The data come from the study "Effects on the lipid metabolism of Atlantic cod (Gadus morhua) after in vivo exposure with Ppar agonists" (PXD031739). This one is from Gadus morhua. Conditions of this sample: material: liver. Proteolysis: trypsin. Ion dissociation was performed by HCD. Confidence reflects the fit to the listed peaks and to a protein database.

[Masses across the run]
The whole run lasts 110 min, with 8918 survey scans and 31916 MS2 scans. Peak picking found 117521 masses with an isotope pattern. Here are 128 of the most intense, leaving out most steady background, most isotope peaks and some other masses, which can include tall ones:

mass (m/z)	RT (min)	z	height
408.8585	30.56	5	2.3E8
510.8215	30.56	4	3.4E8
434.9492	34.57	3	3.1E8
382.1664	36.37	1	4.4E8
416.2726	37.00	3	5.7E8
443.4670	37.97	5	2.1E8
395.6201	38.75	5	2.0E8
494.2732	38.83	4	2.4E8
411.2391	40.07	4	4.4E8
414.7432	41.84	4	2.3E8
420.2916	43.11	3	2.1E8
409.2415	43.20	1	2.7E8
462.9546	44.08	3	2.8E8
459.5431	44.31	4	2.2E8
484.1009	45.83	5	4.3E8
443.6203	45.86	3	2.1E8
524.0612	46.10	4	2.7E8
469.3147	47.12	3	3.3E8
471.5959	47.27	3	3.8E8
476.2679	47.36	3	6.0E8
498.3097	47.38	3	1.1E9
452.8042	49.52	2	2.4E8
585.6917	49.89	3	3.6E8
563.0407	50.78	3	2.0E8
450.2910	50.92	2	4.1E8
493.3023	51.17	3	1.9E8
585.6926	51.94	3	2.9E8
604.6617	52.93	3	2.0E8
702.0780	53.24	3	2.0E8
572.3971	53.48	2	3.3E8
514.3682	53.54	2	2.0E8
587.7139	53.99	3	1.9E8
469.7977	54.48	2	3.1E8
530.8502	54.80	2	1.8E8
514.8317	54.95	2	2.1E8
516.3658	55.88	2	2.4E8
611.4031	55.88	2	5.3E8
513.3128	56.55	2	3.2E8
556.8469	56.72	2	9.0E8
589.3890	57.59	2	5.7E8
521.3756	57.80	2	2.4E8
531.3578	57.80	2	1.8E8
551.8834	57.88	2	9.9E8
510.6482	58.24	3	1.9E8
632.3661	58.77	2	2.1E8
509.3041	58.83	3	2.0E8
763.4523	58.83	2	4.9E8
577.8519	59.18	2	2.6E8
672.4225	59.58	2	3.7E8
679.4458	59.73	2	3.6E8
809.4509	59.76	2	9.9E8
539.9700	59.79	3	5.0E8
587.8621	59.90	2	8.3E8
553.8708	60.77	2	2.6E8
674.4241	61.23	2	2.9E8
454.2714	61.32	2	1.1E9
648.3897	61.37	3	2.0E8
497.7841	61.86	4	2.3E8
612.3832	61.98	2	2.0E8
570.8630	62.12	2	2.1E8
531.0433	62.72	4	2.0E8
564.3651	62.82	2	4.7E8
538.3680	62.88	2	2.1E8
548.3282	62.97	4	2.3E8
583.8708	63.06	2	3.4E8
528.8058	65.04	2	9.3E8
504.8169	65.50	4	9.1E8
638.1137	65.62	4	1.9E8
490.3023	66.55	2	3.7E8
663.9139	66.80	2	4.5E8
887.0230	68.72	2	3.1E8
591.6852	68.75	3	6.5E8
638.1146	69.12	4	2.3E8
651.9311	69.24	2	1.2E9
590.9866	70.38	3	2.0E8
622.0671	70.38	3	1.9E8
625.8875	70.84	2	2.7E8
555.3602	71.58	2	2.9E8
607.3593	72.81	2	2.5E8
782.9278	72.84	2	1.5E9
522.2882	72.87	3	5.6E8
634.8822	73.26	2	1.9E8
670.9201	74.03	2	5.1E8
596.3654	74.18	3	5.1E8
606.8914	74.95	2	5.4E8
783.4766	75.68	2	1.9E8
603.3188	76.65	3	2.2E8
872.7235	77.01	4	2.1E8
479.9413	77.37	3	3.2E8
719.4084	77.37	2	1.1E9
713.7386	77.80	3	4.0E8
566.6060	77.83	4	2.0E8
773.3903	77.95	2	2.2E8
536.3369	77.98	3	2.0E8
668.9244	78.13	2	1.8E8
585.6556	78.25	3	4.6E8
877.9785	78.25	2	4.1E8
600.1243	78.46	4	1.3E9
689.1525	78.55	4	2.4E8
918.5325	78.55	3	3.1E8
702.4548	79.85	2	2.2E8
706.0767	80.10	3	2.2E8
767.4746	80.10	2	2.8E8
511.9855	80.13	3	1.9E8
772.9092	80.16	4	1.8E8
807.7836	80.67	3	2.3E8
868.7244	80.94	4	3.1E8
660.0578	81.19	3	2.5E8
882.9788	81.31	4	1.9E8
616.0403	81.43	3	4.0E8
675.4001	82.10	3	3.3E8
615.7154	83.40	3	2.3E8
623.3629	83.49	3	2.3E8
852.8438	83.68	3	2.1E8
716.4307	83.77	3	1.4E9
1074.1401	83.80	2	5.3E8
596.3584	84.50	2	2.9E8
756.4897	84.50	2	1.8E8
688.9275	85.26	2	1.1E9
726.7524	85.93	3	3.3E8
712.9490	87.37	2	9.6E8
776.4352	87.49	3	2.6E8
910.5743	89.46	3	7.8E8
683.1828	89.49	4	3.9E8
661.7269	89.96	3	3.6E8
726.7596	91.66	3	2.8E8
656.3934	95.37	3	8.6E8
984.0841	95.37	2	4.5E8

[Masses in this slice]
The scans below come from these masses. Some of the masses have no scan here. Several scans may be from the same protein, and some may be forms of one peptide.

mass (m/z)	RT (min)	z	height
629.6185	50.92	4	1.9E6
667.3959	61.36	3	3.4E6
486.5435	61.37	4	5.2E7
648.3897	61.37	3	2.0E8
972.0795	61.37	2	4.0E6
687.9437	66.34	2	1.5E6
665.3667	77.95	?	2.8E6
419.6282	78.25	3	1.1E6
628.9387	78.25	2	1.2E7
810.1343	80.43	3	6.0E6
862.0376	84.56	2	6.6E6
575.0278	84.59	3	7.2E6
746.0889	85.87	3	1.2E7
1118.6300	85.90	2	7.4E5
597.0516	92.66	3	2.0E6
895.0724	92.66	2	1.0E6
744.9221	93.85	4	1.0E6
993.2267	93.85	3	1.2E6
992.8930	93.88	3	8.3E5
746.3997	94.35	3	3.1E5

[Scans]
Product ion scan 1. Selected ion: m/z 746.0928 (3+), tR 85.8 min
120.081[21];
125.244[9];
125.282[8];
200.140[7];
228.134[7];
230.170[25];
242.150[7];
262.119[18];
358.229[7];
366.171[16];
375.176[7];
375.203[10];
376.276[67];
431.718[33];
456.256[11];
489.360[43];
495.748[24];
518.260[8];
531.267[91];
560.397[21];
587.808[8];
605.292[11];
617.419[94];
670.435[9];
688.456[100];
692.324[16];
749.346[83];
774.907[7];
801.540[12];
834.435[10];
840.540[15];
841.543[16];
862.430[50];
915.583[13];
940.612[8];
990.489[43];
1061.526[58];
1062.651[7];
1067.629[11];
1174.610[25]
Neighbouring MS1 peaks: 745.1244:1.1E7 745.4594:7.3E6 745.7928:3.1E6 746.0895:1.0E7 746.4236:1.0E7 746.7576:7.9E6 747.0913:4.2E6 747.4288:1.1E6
Matches:
1. (+229.16)-QC(+57.02)SSGLQALFNIAGAIK(+229.16): 99%
From: Acetyl-CoA acyltransferase 1 (ACAA1, A0A8C4ZE19)
Marked peaks: 688.456 (y5), 617.419 (y4), 749.346 (b5), 376.276 (y1), 1061.526 (b8), 862.430 (b6), 990.489 (b7), 489.360 (y2), 230.170 (intact tag), 1174.610 (b9), 560.397 (y3), 120.081 (immonium F), 262.119 (internal FN), 692.324 (b4), 915.583 (y7), 801.540 (y6), 605.292 (b3), 375.203 (internal LFN), 834.435 (a6), 518.260 (b2), 1062.651 (y8), 242.150 (internal LQ), 200.140 (internal NI-CO), 228.134 (internal NI), 358.229 (b1)

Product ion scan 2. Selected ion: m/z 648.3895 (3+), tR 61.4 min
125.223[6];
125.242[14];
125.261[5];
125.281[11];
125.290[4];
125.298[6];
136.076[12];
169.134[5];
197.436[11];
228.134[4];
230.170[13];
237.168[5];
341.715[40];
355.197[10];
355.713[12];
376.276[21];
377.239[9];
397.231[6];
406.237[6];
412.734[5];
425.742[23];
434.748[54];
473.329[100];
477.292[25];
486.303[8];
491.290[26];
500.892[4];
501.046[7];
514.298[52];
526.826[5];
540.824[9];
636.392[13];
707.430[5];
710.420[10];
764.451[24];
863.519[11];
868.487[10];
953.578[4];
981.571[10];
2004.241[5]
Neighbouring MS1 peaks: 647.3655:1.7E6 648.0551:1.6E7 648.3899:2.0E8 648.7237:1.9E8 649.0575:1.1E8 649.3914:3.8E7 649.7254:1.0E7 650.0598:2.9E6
Matches:
1. (+229.16)-FHPVTGLVVGAYPK(+229.16): 99%
From: Hemopexin (LOC115542094, A0A8C5ABJ4)
Marked peaks: 473.329 (y2), 434.748 (b6^2), 514.298 (b2), 491.290 (b7^2), 477.292 (y12^3), 764.451 (y5), 425.742 (b6-H2O^2), 376.276 (y1), 230.170 (intact tag), 636.392 (y3), 136.076 (immonium Y), 355.713 (b4^2), 863.519 (y6), 355.197 (internal PVTG), 981.571 (b7), 868.487 (b6), 710.420 (b4), 377.239 (b1), 540.824 (b8^2), 486.303 (a2), 397.231 (b5-H2O^2), 406.237 (b5^2), 237.168 (y2^2), 707.430 (y4), 953.578 (a7), 228.134 (internal VGA)

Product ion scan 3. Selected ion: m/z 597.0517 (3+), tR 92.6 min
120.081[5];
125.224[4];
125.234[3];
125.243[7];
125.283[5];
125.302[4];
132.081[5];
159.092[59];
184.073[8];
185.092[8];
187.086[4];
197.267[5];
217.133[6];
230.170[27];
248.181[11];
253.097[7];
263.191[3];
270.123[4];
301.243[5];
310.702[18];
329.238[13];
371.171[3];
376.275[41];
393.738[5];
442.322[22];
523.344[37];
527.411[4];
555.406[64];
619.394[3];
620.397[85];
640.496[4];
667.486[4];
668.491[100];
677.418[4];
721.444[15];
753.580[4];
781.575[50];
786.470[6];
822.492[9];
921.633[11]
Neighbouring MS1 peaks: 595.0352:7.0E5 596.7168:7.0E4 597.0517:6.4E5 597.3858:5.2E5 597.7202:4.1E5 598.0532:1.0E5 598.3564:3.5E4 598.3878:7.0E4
Matches:
1. (+229.16)-VLLLIWTTPFK(+229.16): 99%
From: Uncharacterized protein (tm4sf21a, A0A8C5FBJ4)
Marked peaks: 668.491 (b4), 620.397 (y3), 555.406 (b3), 159.092 (immonium W), 781.575 (b5), 376.275 (y1), 523.344 (y2), 230.170 (intact tag), 442.322 (b2), 310.702 (y3^2), 721.444 (y4), 329.238 (b1), 822.492 (y5), 301.243 (a1), 120.081 (immonium F), 753.580 (a5), 640.496 (a4), 527.411 (a3)

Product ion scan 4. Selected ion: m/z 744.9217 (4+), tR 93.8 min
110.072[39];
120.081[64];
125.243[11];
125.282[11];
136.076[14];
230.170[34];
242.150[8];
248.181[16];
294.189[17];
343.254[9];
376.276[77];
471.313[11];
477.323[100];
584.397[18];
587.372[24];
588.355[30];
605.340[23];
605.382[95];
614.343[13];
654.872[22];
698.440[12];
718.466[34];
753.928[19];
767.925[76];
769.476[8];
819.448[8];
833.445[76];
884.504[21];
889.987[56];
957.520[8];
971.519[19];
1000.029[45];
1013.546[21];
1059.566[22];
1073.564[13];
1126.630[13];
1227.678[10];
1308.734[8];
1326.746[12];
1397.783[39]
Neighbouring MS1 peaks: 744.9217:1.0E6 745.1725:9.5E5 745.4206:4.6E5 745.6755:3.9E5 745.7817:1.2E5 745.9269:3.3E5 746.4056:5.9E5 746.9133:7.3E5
Matches:
1. (+229.16)-LAGINADELTVAHMLYGFLIQTK(+229.16): 99%
From: Nicastrin (ncstn, A0A8C5ALS8)
Marked peaks: 477.323 (y2), 605.382 (y3), 376.276 (y1), 767.925 (b13^2), 833.445 (b14^2), 120.081 (immonium F), 889.987 (b15^2), 1000.029 (b17^2), 1397.783 (b12), 110.072 (immonium H), 230.170 (intact tag), 718.466 (y4), 588.355 (y3-NH3), 587.372 (y3-H2O), 1013.546 (b8), 884.504 (b7), 971.519 (b16^2), 584.397 (b4), 294.189 (y3-H2O^2), 136.076 (immonium Y), 1126.630 (b9), 1073.564 (b18^2), 698.440 (b5), 1326.746 (b11), 471.313 (b3), 1227.678 (b10), 343.254 (b1), 1308.734 (b11-H2O), 242.150 (internal IQ), 769.476 (b6)

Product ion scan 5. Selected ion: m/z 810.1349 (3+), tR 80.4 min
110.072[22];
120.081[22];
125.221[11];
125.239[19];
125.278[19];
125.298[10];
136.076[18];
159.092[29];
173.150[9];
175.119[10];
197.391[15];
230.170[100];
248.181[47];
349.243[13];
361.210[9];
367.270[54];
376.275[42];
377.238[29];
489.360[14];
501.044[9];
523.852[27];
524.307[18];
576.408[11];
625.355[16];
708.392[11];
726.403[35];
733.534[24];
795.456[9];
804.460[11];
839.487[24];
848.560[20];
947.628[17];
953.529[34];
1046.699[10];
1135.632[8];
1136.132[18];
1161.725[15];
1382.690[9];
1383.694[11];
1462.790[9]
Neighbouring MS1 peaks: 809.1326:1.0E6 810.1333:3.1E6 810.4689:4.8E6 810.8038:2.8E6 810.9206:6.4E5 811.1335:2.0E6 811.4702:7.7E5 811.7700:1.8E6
Matches:
1. (+229.16)-FFTTINWQDVVDK(+229.16)K(+229.16): 99%
From: non-specific serine/threonine protein kinase (akt2, A0A8C5FS44)
Marked peaks: 230.170 (intact tag), 367.270 (y2^2), 376.275 (y1), 726.403 (b4), 953.529 (b6), 159.092 (immonium W), 377.238 (b1), 523.852 (y5^2), 733.534 (y2), 839.487 (b5), 120.081 (immonium F), 848.560 (y3), 524.307 (b2), 947.628 (y4), 625.355 (b3), 1161.725 (y6), 349.243 (a1), 708.392 (b4-H2O), 804.460 (p-NH3^3), 1383.694 (b9 M+1), 1046.699 (y5), 1382.690 (b9), 795.456 (y9^2)

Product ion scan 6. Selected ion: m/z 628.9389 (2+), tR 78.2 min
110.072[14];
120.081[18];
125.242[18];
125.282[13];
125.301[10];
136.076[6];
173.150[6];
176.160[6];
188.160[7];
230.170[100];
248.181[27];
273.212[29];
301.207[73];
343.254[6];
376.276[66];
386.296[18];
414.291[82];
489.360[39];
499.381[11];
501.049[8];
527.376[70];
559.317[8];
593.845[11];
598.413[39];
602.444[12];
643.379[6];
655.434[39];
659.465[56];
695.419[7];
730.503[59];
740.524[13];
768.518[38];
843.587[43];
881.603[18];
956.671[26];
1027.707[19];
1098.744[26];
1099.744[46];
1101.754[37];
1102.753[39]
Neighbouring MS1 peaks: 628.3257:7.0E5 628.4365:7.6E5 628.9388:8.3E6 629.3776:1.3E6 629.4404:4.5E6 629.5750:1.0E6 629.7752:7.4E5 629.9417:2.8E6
Matches:
1. (+229.16)-ALLAGLLK(+229.16): 99%
From: non-specific serine/threonine protein kinase (akt2, A0A8C5FS44)
Marked peaks: 230.170 (intact tag), 414.291 (b2), 301.207 (b1), 527.376 (b3), 376.276 (y1), 730.503 (y5), 659.465 (y4), 843.587 (y6), 655.434 (b5), 598.413 (b4), 489.360 (y2), 768.518 (b6), 273.212 (a1), 956.671 (y7), 386.296 (a2), 881.603 (b7), 740.524 (a6), 602.444 (y3), 499.381 (a3)

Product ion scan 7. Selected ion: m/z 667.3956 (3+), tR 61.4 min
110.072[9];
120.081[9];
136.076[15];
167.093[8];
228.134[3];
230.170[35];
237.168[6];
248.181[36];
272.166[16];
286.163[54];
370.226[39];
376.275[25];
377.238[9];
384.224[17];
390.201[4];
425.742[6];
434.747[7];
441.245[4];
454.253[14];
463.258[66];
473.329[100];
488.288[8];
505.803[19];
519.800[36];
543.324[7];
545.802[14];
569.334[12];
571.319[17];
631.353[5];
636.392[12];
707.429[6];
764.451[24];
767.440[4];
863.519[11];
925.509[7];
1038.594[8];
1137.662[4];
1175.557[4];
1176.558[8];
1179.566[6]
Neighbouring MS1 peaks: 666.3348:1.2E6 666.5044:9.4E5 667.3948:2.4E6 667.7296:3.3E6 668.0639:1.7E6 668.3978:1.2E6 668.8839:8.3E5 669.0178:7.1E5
Relative to scan 2, the neutral mass is about 57.02 Da heavier. Shared peaks include scan 2's b1, y1, y2, y2^2, y3, y4, y5 and y6. Moved by the same mass, divided by the ion's charge: scan 2's b2 to 571.319, b4 to 767.440, b4^2 to 384.224, b5^2 to 434.747, b6 to 925.509.
Matches:
1. (+229.16)-FH(+57.02)PVTGLVVGAYPK(+229.16): 90%
From: Hemopexin (LOC115542094, A0A8C5ABJ4)
Marked peaks: 473.329 (y2), 463.258 (b6^2), 286.163 (b2^2), 519.800 (b7^2), 230.170 (intact tag), 376.275 (y1), 764.451 (y5), 384.224 (b4^2), 571.319 (b2), 136.076 (immonium Y), 454.253 (b6-H2O^2), 636.392 (y3), 569.334 (b8^2), 863.519 (y6), 110.072 (immonium H), 377.238 (b1), 120.081 (immonium F), 1038.594 (b7), 925.509 (b6), 543.324 (a2), 434.747 (b5^2), 707.429 (y4), 237.168 (y2^2), 425.742 (b5-H2O^2), 767.440 (b4), 1137.662 (b8), 228.134 (internal VGA)

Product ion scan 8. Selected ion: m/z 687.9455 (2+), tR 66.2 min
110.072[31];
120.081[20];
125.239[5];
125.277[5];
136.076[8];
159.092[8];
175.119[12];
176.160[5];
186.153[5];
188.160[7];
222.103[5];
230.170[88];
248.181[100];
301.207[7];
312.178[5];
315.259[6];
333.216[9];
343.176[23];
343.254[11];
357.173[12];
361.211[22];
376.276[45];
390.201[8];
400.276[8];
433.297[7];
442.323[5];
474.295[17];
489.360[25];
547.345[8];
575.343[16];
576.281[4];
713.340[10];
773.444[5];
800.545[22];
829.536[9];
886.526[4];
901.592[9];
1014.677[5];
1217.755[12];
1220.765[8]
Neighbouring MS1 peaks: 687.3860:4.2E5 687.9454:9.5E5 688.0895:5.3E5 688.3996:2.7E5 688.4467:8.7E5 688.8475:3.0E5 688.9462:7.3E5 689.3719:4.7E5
Matches:
1. (+229.16)-MITPTILK(+229.16): 99%
From: Guanidinoacetate N-methyltransferase (gamt, A0A8C4YWI7)
Marked peaks: 230.170 (intact tag), 376.276 (y1), 489.360 (y2), 361.211 (b1), 800.545 (y5), 474.295 (b2), 575.343 (b3), 901.592 (y6), 333.216 (a1), 547.345 (a3), 1014.677 (y7), 773.444 (b5), 886.526 (b6)

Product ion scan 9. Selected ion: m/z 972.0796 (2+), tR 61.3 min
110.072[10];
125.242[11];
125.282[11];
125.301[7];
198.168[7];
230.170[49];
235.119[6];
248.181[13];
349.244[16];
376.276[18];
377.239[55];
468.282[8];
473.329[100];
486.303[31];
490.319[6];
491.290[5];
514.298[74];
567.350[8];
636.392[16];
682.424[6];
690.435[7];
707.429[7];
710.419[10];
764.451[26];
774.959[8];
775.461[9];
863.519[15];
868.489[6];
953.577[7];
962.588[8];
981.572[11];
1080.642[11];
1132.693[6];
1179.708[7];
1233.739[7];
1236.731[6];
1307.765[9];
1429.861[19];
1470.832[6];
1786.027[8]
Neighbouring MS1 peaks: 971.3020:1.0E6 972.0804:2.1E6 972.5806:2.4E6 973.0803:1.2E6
Same neutral mass as scan 2, in a different charge state and at about the same time. The peaks in common include scan 2's b7, b7^2, y1, y2, y3, y4, y5 and y6.
Matches:
1. (+229.16)-FHPVTGLVVGAYPK(+229.16): 99%
From: Hemopexin (LOC115542094, A0A8C5ABJ4)
Marked peaks: 473.329 (y2), 514.298 (b2), 377.239 (b1), 230.170 (intact tag), 486.303 (a2), 764.451 (y5), 1429.861 (y12), 376.276 (y1), 349.244 (a1), 636.392 (y3), 863.519 (y6), 1080.642 (b8), 981.572 (b7), 710.419 (b4), 110.072 (immonium H), 775.461 (y13-H2O^2 M+1), 1307.765 (b11), 962.588 (y7), 468.282 (internal PVTGL), 567.350 (internal PVTGLV), 774.959 (y13-H2O^2), 707.429 (y4), 1179.708 (b9), 1233.739 (y10), 953.577 (a7), 868.489 (b6), 1470.832 (b12), 235.119 (internal HP), 1132.693 (y9), 682.424 (a4), 1236.731 (b10), 491.290 (b7^2)

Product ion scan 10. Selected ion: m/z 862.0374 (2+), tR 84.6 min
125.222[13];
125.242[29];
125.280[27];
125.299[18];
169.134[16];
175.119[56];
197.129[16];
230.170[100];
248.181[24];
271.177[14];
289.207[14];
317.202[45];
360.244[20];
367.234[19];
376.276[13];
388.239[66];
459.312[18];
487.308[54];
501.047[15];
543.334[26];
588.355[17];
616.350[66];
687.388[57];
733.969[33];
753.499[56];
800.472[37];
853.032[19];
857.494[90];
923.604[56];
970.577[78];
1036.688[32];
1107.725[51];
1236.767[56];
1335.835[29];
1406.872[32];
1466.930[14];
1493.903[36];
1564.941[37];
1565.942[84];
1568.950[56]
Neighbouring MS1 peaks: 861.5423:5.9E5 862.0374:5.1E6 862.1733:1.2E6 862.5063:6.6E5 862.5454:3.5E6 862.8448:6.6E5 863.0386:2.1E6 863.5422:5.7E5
Matches:
1. (+229.16)-SAVEALGLPVLGVLR: 99%
From: Acetyl-CoA acyltransferase 1 (ACAA1, A0A8C4ZE19)
Marked peaks: 230.170 (intact tag), 857.494 (b7), 970.577 (b8), 388.239 (b2), 616.350 (b4), 687.388 (b5), 175.119 (y1), 753.499 (y7), 1236.767 (y12), 923.604 (y9), 487.308 (b3), 1107.725 (y11), 317.202 (b1), 800.472 (b6), 1036.688 (y10), 1406.872 (y14), 1335.835 (y13), 360.244 (a2), 367.234 (internal GLPV), 853.032 (p-H2O^2), 459.312 (a3), 588.355 (a4), 197.129 (internal PV), 169.134 (internal PV-CO), 271.177 (y2-NH3), 289.207 (a1)

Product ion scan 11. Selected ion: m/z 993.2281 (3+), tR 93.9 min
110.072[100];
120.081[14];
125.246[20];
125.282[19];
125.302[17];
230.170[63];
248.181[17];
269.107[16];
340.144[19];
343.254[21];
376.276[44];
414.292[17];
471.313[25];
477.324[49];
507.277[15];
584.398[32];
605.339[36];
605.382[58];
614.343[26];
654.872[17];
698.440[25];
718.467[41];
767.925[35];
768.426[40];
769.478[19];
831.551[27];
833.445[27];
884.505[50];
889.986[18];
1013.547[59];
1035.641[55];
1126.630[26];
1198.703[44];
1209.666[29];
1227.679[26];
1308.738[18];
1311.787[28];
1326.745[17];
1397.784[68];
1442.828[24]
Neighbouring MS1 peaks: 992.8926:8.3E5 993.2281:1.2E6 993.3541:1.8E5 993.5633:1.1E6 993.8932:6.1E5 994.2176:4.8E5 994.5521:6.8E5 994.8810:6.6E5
Matches:
1. (+229.16)-LAGINADELTVAHMLYGFLIQTK(+229.16) picked at isotope +1: 99%
From: Nicastrin (ncstn, A0A8C5ALS8)
Marked peaks: 110.072 (immonium H), 1397.784 (b12), 230.170 (intact tag), 1013.547 (b8), 605.382 (y3), 1035.641 (y7), 884.505 (b7), 477.324 (y2), 1198.703 (y8), 376.276 (y1), 718.467 (y4), 768.426 (b13^2 M+1), 767.925 (b13^2), 584.398 (b4), 1209.666 (b10-H2O), 1311.787 (y9), 831.551 (y5), 833.445 (b14^2), 1227.679 (b10), 1126.630 (b9), 471.313 (b3), 698.440 (b5), 1442.828 (y10), 343.254 (b1), 769.478 (b6), 340.144 (internal AHM), 889.986 (b15^2), 1308.738 (b11-H2O), 1326.745 (b11), 414.292 (b2), 269.107 (internal HM), 120.081 (immonium F)

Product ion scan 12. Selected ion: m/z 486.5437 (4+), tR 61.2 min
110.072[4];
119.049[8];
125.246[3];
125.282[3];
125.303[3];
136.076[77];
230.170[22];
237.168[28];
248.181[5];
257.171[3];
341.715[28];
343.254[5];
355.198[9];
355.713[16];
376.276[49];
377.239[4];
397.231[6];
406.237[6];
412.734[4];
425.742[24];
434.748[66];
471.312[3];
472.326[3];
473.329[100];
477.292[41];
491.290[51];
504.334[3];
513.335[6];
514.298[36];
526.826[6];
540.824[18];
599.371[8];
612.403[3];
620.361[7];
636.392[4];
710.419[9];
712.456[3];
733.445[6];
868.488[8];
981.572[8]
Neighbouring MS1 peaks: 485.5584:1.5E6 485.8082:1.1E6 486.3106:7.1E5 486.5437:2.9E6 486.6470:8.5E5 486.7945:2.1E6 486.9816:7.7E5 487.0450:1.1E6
Same neutral mass as scan 2, in a different charge state and at about the same time. The peaks in common include scan 2's b6^2, b7, b7^2, b8^2, y1, y2, y2^2 and y3.
Matches:
1. (+229.16)-FHPVTGLVVGAYPK(+229.16): 99%
From: Hemopexin (LOC115542094, A0A8C5ABJ4)
Marked peaks: 473.329 (y2), 136.076 (immonium Y), 434.748 (b6^2), 491.290 (b7^2), 376.276 (y1), 514.298 (b2), 237.168 (y2^2), 425.742 (b6-H2O^2), 230.170 (intact tag), 540.824 (b8^2), 355.713 (b4^2), 710.419 (b4), 355.198 (internal PVTG), 868.488 (b6), 981.572 (b7), 397.231 (b5-H2O^2), 406.237 (b5^2), 377.239 (b1), 636.392 (y3), 110.072 (immonium H)

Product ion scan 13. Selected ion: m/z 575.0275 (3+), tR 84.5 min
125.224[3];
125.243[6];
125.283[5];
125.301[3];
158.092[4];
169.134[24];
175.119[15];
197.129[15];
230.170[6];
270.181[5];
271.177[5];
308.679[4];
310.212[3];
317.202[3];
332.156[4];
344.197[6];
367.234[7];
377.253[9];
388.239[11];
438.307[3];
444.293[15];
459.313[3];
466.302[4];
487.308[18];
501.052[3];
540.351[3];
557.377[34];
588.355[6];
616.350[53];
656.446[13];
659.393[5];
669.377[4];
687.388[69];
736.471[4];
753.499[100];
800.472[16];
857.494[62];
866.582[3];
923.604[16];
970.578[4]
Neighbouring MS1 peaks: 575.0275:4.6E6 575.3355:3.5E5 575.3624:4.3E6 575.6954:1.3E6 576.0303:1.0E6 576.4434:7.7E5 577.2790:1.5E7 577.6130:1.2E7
The same neutral mass as scan 10, at another charge and at about the same time. The peaks in common include scan 10's b4, b5, b6, b7, b8, y1, y7 and y9.
Matches:
1. (+229.16)-SAVEALGLPVLGVLR: 99%
From: Acetyl-CoA acyltransferase 1 (ACAA1, A0A8C4ZE19)
Marked peaks: 753.499 (y7), 687.388 (b5), 857.494 (b7), 616.350 (b4), 557.377 (y5), 169.134 (internal PV-CO), 487.308 (b3), 800.472 (b6), 923.604 (y9), 444.293 (y4), 197.129 (internal PV), 175.119 (y1), 656.446 (y6), 388.239 (b2), 377.253 (y7^2), 367.234 (internal GLPV), 588.355 (a4), 230.170 (intact tag), 659.393 (a5), 270.181 (internal VLG), 271.177 (y2-NH3), 970.578 (b8), 466.302 (internal PVLGV), 736.471 (y7-NH3), 158.092 (y1-NH3), 669.377 (b5-H2O), 540.351 (y5-NH3), 317.202 (b1), 459.313 (a3), 310.212 (internal LPV), 866.582 (y8)

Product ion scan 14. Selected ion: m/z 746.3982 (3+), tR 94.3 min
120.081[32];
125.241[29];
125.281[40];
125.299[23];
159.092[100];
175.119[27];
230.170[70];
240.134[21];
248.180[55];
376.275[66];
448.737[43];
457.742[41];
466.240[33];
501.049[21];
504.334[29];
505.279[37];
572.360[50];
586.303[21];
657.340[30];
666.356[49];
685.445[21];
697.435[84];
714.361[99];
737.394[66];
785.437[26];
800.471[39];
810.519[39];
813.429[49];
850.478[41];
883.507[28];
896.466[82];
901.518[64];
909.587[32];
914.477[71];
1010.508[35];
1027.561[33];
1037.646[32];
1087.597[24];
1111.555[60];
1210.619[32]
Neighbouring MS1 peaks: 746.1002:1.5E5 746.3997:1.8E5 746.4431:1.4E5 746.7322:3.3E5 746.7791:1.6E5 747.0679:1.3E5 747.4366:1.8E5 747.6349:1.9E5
Matches:
1. (+229.16)-DGPSAGVTIVTC(+57.02)LASLFSGR: 99%
From: Lon protease homolog 2, peroxisomal (LONP2, A0A8C5APB8)
Marked peaks: 714.361 (b6), 896.466 (b8-H2O), 914.477 (b8), 230.170 (intact tag), 737.394 (y7), 1111.555 (y10), 666.356 (y6), 813.429 (b7), 850.478 (y8), 1010.508 (y9), 466.240 (y4), 1027.561 (b9), 1210.619 (y11), 120.081 (immonium F), 657.340 (b5), 175.119 (y1), 785.437 (a7), 586.303 (b4)
Probable second peptide in the scan: (+229.16)-TIQIDTWLQVIPQLIAR (3+), giving 572.360 (b3), 685.445 (b4), 697.435 (y6), 800.471 (b5), 810.519 (y7), 901.518 (b6), 909.587 (y8), 1037.646 (y9), 1087.597 (b7)

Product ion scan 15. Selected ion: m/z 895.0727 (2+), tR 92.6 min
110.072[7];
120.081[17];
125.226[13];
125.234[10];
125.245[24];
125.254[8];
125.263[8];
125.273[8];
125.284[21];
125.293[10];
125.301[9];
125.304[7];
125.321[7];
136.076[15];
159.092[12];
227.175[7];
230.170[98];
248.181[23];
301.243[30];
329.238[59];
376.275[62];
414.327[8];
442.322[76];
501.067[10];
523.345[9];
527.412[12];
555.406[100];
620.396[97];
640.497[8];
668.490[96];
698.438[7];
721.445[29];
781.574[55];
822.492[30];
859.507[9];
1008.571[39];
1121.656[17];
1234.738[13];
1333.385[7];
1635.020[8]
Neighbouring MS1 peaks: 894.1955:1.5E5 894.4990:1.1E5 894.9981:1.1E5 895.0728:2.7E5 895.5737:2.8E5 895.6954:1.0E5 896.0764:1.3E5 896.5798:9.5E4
Same neutral mass as scan 3, in a different charge state and at about the same time. Recurring here: scan 3's b3, b4, b5, y1, y2, y3, y4 and y5.
Matches:
1. (+229.16)-VLLLIWTTPFK(+229.16): 99%
From: Uncharacterized protein (tm4sf21a, A0A8C5FBJ4)
Marked peaks: 555.406 (b3), 230.170 (intact tag), 620.396 (y3), 668.490 (b4), 442.322 (b2), 376.275 (y1), 329.238 (b1), 781.574 (b5), 1008.571 (y6), 822.492 (y5), 301.243 (a1), 721.445 (y4), 1121.656 (y7), 120.081 (immonium F), 1234.738 (y8), 527.412 (a3), 159.092 (immonium W), 523.345 (y2), 640.497 (a4), 414.327 (a2), 227.175 (internal LL)

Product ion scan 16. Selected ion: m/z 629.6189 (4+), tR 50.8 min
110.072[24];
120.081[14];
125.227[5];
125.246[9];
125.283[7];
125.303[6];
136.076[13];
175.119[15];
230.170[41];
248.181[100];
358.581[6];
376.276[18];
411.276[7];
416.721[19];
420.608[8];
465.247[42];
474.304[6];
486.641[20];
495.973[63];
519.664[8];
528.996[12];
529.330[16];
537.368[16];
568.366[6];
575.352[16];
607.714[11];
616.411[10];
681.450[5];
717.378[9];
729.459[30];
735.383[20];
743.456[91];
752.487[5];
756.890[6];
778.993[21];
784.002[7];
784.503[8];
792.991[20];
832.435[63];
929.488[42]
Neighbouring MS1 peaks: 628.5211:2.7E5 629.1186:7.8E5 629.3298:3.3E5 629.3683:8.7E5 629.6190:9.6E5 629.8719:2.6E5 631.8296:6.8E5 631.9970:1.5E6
Matches:
1. (+229.16)-K(+229.16)K(+229.16)EWPEVPPC(+57.02)TSVLR picked at isotope +2: 99%
From: Hemopexin (LOC115542094, A0A8C5ABJ4)
Marked peaks: 743.456 (b6^2), 832.435 (y7), 495.973 (b6^3), 929.488 (y8), 465.247 (y8^2), 230.170 (intact tag), 735.383 (y6), 792.991 (b7^2), 416.721 (y7^2), 529.330 (b7^3 M+1), 537.368 (b3^2), 575.352 (y5), 175.119 (y1), 528.996 (b7^3), 717.378 (y6-H2O), 420.608 (b4^3), 474.304 (y4), 358.581 (b3^3)

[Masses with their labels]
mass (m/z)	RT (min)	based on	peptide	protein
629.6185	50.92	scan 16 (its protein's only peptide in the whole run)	(+229.16)-K(+229.16)K(+229.16)EWPEVPPC(+57.02)TSVLR picked at isotope +2	Hemopexin (A0A8C5ABJ4) (rests on one peptide)
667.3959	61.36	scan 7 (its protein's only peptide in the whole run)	(+229.16)-FH(+57.02)PVTGLVVGAYPK(+229.16)	Hemopexin (A0A8C5ABJ4) (rests on one peptide)
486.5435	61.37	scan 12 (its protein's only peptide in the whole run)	(+229.16)-FHPVTGLVVGAYPK(+229.16)	Hemopexin (A0A8C5ABJ4) (rests on one peptide)
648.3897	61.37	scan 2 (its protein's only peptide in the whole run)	(+229.16)-FHPVTGLVVGAYPK(+229.16)	Hemopexin (A0A8C5ABJ4) (rests on one peptide)
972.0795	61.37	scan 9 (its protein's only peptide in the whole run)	(+229.16)-FHPVTGLVVGAYPK(+229.16)	Hemopexin (A0A8C5ABJ4) (rests on one peptide)
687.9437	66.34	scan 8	(+229.16)-MITPTILK(+229.16)	gamt
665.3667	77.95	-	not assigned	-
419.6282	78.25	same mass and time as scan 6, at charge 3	(+229.16)-ALLAGLLK(+229.16)	akt2
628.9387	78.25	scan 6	(+229.16)-ALLAGLLK(+229.16)	akt2
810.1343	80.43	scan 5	(+229.16)-FFTTINWQDVVDK(+229.16)K(+229.16)	akt2
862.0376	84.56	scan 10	(+229.16)-SAVEALGLPVLGVLR	ACAA1
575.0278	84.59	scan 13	(+229.16)-SAVEALGLPVLGVLR	ACAA1
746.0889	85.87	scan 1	(+229.16)-QC(+57.02)SSGLQALFNIAGAIK(+229.16)	ACAA1
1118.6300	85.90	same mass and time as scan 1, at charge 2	(+229.16)-QC(+57.02)SSGLQALFNIAGAIK(+229.16)	ACAA1
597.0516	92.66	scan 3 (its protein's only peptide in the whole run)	(+229.16)-VLLLIWTTPFK(+229.16)	tm4sf21a (rests on one peptide)
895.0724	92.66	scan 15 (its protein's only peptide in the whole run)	(+229.16)-VLLLIWTTPFK(+229.16)	tm4sf21a (rests on one peptide)
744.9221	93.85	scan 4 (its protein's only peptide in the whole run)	(+229.16)-LAGINADELTVAHMLYGFLIQTK(+229.16)	ncstn (rests on one peptide)
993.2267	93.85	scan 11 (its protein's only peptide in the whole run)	(+229.16)-LAGINADELTVAHMLYGFLIQTK(+229.16) picked at isotope +1	ncstn (rests on one peptide)
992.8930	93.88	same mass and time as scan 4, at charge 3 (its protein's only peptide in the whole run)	(+229.16)-LAGINADELTVAHMLYGFLIQTK(+229.16)	ncstn (rests on one peptide)
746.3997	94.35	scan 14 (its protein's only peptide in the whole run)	(+229.16)-DGPSAGVTIVTC(+57.02)LASLFSGR	LONP2 (rests on one peptide)

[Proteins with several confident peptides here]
- Scans 1, 10 and 13: 2 peptides of Acetyl-CoA acyltransferase 1 (ACAA1, A0A8C4ZE19). These scans cover residues 129-145 and 298-312 of its 431 residues.
- Scans 2, 7, 9, 12 and 16: 2 peptides of Hemopexin (LOC115542094, A0A8C5ABJ4). These scans cover residues 171-185 and 201-214 of its 427 residues.
- Scans 5 and 6: 2 peptides of non-specific serine/threonine protein kinase (akt2, A0A8C5FS44). These scans cover residues 390-397 and 419-432 of its 492 residues.